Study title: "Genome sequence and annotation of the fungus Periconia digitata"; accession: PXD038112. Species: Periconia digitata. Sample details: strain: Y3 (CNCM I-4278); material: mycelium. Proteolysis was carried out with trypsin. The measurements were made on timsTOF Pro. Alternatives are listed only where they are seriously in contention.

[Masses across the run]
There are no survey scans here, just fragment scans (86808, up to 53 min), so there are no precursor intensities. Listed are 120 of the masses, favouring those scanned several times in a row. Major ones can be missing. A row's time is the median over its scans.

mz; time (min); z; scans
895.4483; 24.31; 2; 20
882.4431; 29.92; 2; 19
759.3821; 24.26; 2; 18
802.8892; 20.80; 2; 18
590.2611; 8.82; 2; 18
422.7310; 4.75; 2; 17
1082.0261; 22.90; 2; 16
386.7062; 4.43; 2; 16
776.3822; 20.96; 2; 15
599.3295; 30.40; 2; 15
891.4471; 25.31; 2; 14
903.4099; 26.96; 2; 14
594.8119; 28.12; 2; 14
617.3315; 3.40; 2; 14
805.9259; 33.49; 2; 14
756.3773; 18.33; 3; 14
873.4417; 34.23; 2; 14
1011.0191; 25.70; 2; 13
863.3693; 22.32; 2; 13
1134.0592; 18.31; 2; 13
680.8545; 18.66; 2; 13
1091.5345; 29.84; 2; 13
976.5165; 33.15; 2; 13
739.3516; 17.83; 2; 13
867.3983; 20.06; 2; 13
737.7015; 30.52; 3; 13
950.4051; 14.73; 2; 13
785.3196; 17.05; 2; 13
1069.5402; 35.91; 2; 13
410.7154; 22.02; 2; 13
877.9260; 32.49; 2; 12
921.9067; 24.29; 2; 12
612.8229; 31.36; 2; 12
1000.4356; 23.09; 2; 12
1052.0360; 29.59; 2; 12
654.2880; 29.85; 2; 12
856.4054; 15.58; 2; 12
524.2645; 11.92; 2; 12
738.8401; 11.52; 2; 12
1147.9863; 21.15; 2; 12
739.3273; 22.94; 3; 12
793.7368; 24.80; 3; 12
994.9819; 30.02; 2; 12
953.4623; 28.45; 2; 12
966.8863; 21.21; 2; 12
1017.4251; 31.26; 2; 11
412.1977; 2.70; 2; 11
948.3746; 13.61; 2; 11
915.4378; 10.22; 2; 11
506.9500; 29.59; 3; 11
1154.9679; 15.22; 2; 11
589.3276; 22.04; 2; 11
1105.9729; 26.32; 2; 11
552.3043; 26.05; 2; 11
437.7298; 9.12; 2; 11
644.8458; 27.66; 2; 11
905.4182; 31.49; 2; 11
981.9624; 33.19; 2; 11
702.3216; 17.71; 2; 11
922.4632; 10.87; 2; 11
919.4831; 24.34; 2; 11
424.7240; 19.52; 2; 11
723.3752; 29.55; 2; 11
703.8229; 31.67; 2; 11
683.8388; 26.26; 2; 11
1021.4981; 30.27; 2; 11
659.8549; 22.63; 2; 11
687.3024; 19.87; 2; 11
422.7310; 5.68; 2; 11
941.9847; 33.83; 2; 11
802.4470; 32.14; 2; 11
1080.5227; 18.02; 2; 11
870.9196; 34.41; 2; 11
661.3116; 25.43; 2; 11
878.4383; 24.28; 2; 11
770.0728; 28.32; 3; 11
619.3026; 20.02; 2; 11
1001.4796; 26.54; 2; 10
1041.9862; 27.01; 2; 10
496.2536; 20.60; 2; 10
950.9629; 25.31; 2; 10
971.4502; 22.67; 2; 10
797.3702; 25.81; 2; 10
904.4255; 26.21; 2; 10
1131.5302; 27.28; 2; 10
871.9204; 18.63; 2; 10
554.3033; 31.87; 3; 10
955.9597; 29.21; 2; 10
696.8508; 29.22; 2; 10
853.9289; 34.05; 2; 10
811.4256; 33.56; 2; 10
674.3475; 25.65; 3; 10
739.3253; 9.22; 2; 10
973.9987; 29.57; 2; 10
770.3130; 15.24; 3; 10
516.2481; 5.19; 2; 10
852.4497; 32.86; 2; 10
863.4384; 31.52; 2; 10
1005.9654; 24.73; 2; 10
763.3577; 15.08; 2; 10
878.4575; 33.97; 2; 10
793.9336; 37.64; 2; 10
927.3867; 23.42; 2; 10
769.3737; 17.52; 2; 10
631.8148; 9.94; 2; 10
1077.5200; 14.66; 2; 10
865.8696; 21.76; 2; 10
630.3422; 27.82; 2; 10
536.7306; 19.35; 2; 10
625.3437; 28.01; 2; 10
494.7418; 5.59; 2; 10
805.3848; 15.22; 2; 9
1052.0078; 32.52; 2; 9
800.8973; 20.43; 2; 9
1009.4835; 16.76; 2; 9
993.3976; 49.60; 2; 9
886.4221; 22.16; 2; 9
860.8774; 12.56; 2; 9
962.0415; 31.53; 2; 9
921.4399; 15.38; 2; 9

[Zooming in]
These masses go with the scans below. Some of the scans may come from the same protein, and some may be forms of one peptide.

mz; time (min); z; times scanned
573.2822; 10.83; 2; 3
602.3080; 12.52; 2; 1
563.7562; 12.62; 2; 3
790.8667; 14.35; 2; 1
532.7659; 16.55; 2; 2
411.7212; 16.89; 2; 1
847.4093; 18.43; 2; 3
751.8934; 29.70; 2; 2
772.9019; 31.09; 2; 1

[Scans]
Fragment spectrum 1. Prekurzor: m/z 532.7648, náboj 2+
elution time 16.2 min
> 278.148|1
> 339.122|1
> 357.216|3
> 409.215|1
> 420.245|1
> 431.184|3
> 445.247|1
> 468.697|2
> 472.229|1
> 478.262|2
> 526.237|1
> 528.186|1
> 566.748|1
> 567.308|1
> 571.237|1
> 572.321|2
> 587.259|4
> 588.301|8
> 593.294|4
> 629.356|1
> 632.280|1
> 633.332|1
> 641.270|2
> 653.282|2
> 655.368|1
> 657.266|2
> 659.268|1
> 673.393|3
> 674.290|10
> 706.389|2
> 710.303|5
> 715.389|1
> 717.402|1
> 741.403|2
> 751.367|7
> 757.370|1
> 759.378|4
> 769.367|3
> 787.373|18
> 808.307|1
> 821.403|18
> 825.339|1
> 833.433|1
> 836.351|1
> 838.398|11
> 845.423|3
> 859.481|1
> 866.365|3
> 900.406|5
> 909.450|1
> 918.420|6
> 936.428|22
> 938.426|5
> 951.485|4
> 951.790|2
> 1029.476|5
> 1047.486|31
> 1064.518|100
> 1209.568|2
Sequence: KDDIDSIMK
Estimated probability: 99%
From: 3-hydroxybutyryl-CoA dehydrogenase (PDIGIT_LOCUS13492, A0A9W4UST3)
Annotated peaks:
  278.148 y2
  472.229 b4
  478.262 y4
  587.259 b5
  593.294 y5
  657.266 b6-NH3
  674.290 b6
  706.389 y6
  759.378 a7
  769.367 b7-H2O
  787.373 b7
  821.403 y7
  900.406 b8-H2O
  918.420 b8
  936.428 y8
  1064.518 parent

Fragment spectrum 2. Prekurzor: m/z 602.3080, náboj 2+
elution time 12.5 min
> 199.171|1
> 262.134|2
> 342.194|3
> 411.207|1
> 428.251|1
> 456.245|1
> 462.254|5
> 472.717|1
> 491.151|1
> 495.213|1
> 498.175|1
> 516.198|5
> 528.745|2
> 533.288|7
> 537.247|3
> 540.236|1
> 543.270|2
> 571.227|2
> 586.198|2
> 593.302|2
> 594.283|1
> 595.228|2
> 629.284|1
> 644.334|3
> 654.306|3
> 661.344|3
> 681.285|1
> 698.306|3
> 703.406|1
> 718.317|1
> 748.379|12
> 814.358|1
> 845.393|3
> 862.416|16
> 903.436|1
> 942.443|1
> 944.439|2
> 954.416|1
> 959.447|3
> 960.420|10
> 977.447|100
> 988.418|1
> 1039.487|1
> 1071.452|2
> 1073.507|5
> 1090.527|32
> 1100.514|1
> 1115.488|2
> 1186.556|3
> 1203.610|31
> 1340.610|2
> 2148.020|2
Sequence: IIDNSQASIDK
Estimated probability: 99%
From: 3-hydroxybutyryl-CoA dehydrogenase (PDIGIT_LOCUS13492, A0A9W4UST3)
Annotated peaks:
  262.134 y2
  342.194 b3
  456.245 b4
  462.254 y4
  533.288 y5
  537.247 y10-NH3(2+)
  543.270 b5
  593.302 parent-H2O(2+)
  654.306 b6-NH3
  661.344 y6
  748.379 y7
  845.393 y8-NH3
  862.416 y8
  959.447 y9-H2O
  960.420 y9-NH3
  977.447 y9
  1039.487 b10-H2O
  1073.507 y10-NH3
  1090.527 y10
  1203.610 parent

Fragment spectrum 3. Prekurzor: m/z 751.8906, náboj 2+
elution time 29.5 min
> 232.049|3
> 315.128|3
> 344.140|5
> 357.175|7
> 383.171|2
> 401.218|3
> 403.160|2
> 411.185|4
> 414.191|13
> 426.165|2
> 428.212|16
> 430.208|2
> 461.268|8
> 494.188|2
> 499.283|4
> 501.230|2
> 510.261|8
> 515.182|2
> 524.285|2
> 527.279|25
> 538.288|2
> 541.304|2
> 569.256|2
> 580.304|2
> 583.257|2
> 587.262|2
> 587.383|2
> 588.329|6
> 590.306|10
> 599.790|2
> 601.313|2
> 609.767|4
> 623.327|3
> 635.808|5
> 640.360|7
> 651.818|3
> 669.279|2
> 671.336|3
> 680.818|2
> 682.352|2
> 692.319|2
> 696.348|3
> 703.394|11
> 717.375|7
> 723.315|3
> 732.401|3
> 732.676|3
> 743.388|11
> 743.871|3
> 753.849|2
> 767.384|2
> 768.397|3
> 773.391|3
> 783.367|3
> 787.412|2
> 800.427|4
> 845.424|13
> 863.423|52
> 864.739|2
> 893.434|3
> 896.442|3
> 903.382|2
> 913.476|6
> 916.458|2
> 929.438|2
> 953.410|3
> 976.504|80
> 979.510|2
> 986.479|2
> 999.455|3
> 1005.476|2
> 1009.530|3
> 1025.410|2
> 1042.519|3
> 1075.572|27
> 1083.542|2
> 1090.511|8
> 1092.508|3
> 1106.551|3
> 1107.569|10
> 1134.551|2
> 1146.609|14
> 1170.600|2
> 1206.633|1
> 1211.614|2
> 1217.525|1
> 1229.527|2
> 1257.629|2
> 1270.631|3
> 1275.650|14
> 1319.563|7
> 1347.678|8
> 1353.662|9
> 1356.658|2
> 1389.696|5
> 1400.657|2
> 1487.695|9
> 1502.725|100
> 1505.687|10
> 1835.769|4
Sequence: INEAVIC(+57.02)LETGVGK
Estimated probability: 99%
From: 3-hydroxybutyryl-CoA dehydrogenase (PDIGIT_LOCUS13492, A0A9W4UST3)
Annotated peaks:
  315.128 int. NEA
  357.175 b3
  403.160 int. C(+57.02)LE
  411.185 b4-NH3
  428.212 b4
  461.268 y5
  499.283 a5
  527.279 b5
  538.288 y10(2+)
  590.306 y6
  623.327 b6-NH3
  640.360 b6
  703.394 y7
  743.388 parent-NH3(2+)
  783.367 b7-NH3
  863.423 y8
  896.442 b8-NH3
  913.476 b8
  976.504 y9
  1042.519 b9
  1075.572 y10
  1146.609 y11
  1257.629 y12-H2O
  1275.650 y12
  1356.658 b13
  1389.696 y13

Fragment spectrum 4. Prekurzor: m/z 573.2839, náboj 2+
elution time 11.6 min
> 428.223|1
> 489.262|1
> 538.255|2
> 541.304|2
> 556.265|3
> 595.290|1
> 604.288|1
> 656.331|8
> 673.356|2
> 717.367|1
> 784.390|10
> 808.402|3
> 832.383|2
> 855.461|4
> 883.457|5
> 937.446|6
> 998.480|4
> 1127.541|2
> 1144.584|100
Sequence: AHENVWYAR
Estimated probability: 55%
From: Ribosomal protein S14 (PDIGIT_LOCUS15420, A0A9W4XVE2), if the peptide is right
Annotated peaks:
  595.290 y4
  808.402 y6
  937.446 y7

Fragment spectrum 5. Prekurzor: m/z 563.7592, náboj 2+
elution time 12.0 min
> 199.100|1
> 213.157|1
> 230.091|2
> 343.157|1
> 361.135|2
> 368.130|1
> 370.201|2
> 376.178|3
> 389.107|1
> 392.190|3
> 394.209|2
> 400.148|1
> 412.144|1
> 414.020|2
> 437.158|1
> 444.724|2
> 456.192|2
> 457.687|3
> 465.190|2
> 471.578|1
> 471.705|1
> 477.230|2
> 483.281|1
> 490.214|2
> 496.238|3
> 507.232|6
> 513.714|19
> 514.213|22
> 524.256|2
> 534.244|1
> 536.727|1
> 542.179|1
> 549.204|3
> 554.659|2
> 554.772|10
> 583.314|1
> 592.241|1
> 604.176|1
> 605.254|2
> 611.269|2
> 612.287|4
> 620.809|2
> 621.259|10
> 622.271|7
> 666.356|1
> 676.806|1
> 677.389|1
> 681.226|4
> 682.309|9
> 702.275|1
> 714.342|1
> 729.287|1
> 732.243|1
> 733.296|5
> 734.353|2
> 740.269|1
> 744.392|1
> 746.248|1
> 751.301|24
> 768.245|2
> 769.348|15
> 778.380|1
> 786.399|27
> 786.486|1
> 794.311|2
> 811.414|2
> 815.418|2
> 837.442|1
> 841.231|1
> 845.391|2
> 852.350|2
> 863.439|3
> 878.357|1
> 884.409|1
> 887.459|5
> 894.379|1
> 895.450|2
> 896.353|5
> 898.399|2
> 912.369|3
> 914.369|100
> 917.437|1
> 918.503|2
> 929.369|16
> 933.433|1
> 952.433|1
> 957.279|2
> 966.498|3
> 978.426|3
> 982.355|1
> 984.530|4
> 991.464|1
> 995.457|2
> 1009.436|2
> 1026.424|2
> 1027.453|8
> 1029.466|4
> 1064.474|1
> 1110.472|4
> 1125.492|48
Sequence: VLYEDTGDSK
Estimated probability: 85%
From: 3-hydroxybutyryl-CoA dehydrogenase (PDIGIT_LOCUS13492, A0A9W4UST3)
Annotated peaks:
  213.157 b2
  361.135 int. TGDS
  457.687 y8(2+)
  490.214 y5-NH3
  507.232 y5
  554.772 parent-H2O(2+)
  622.271 y6
  733.296 y7-H2O
  751.301 y7
  896.353 y8-H2O
  914.369 y8
  1009.436 y9-H2O
  1027.453 y9

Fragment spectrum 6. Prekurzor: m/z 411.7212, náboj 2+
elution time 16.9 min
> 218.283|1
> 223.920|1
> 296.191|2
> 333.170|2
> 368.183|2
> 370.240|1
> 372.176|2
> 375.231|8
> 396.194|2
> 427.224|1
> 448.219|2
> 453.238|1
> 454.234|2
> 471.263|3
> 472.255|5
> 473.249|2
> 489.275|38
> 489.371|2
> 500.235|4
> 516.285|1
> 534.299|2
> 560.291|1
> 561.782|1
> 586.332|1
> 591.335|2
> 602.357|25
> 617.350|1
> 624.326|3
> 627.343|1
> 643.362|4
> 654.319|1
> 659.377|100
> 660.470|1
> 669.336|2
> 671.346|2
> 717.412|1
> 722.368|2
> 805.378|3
Sequence: YGLNISR
Estimated probability: 99%
From: Ribosomal protein S14 (PDIGIT_LOCUS15420, A0A9W4XVE2)
Annotated peaks:
  375.231 y3
  448.219 b4
  471.263 y4-H2O
  472.255 y4-NH3
  489.275 y4
  602.357 y5
  659.377 y6

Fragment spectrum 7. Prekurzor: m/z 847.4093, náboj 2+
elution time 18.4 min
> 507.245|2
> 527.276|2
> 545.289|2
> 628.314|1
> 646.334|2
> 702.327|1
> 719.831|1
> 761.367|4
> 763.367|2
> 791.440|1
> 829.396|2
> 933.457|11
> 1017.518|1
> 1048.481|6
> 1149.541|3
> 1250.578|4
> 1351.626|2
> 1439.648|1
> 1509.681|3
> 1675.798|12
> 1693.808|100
Sequence: IAASTTTDPTDLSASSR
Estimated probability: 99%
From: 3-hydroxybutyryl-CoA dehydrogenase (PDIGIT_LOCUS13492, A0A9W4UST3)
Annotated peaks:
  507.245 y5
  527.276 b6-H2O
  545.289 b6
  646.334 b7
  719.831 y14(2+)
  761.367 b8
  933.457 y9
  1048.481 y10
  1149.541 y11
  1250.578 y12
  1351.626 y13
  1509.681 y15
  1693.808 parent

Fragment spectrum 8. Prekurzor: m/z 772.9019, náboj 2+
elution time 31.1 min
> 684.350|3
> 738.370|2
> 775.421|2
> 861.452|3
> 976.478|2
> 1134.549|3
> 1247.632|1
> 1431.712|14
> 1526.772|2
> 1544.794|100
Sequence: IPSISADSPGFLANR
Estimated probability: 90%
From: 3-hydroxybutyryl-CoA dehydrogenase (PDIGIT_LOCUS13492, A0A9W4UST3)
Annotated peaks:
  684.350 b7
  861.452 y8
  976.478 y9
  1134.549 y11
  1247.632 y12
  1431.712 y14
  1544.794 parent

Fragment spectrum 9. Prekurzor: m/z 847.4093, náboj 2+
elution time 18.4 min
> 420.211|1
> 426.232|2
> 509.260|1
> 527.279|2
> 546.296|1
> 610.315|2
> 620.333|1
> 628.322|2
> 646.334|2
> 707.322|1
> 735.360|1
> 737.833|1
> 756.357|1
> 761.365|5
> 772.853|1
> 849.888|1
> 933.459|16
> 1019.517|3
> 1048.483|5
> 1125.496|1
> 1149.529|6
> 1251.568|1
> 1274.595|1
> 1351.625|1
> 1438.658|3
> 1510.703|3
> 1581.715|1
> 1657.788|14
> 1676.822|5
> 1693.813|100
The same precursor as scan 7 and at about the same time. Recurring here: that scan's b7, b8, y9, y10, y11 and y13.
Sequence: IAASTTTDPTDLSASSR
Estimated probability: 99%
From: 3-hydroxybutyryl-CoA dehydrogenase (PDIGIT_LOCUS13492, A0A9W4UST3)
Annotated peaks:
  426.232 b5-H2O
  527.279 b6-H2O
  620.333 y6
  628.322 b7-H2O
  646.334 b7
  735.360 y7
  761.365 b8
  933.459 y9
  1048.483 y10
  1149.529 y11
  1274.595 b13
  1351.625 y13
  1438.658 y14
  1693.813 parent

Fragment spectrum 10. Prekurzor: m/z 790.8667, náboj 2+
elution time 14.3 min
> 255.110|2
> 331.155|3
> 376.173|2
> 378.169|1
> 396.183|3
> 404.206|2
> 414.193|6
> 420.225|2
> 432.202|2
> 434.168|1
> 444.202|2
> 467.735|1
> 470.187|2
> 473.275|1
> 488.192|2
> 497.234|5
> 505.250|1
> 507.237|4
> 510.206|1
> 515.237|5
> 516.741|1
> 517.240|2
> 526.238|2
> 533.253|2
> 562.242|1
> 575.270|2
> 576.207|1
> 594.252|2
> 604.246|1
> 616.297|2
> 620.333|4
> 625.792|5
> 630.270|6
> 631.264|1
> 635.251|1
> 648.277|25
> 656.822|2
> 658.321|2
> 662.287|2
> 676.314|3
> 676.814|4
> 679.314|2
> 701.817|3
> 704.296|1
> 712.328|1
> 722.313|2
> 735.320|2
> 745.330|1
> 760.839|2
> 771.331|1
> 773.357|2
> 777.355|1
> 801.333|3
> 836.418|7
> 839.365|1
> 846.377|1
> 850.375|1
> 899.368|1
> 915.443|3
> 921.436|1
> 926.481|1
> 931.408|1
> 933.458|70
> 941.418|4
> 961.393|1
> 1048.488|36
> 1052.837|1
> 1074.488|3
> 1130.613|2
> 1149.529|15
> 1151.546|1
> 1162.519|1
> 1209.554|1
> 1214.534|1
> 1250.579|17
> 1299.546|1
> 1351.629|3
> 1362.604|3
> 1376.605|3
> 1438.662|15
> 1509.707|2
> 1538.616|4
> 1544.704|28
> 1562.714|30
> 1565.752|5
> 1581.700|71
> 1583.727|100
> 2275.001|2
Against scan 7, the neutral mass is about 113.09 Da lighter. The peaks in common include scan 7's y9, y10, y11, y12, y13 and y15. Moved by the same mass: scan 7's b6 to 432.202 (b5 here), b7 to 533.253 (b6 here), b8 to 648.277 (b7 here).
Sequence: AASTTTDPTDLSASSR
Estimated probability: 99%
From: 3-hydroxybutyryl-CoA dehydrogenase (PDIGIT_LOCUS13492, A0A9W4UST3)
Annotated peaks:
  331.155 b4
  414.193 b5-H2O
  420.225 y4
  432.202 b5
  515.237 b6-H2O
  533.253 b6
  575.270 y11(2+)
  620.333 y6
  625.792 y12(2+)
  630.270 b7-H2O
  648.277 b7
  676.314 y13(2+)
  676.814 y13(2+)+i
  745.330 b8
  836.418 y8
  846.377 b9
  915.443 y9-H2O
  933.458 y9
  961.393 b10
  1048.488 y10
  1074.488 b11
  1149.529 y11
  1214.534 b13-H2O
  1250.579 y12
  1351.629 y13
  1438.662 y14
  1509.707 y15

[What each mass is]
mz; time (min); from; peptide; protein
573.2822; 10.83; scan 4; AHENVWYAR (uncertain); Ribosomal protein S14 (A0A9W4XVE2), if the peptide is right
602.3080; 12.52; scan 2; IIDNSQASIDK; 3-hydroxybutyryl-CoA dehydrogenase (A0A9W4UST3)
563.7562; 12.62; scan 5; VLYEDTGDSK; 3-hydroxybutyryl-CoA dehydrogenase (A0A9W4UST3)
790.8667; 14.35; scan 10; AASTTTDPTDLSASSR; 3-hydroxybutyryl-CoA dehydrogenase (A0A9W4UST3)
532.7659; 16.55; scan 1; KDDIDSIMK; 3-hydroxybutyryl-CoA dehydrogenase (A0A9W4UST3)
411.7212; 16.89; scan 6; YGLNISR; Ribosomal protein S14 (A0A9W4XVE2)
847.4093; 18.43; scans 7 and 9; IAASTTTDPTDLSASSR; 3-hydroxybutyryl-CoA dehydrogenase (A0A9W4UST3)
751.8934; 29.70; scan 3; INEAVIC(+57.02)LETGVGK; 3-hydroxybutyryl-CoA dehydrogenase (A0A9W4UST3)
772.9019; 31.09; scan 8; IPSISADSPGFLANR; 3-hydroxybutyryl-CoA dehydrogenase (A0A9W4UST3)

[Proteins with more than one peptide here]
- Scans 1, 2, 3, 5, 7, 8, 9 and 10: 7 peptides of 3-hydroxybutyryl-CoA dehydrogenase (PDIGIT_LOCUS13492, A0A9W4UST3). These scans cover residues 62-72, 157-173, 215-229, 235-257 and 284-293 of its 320 residues.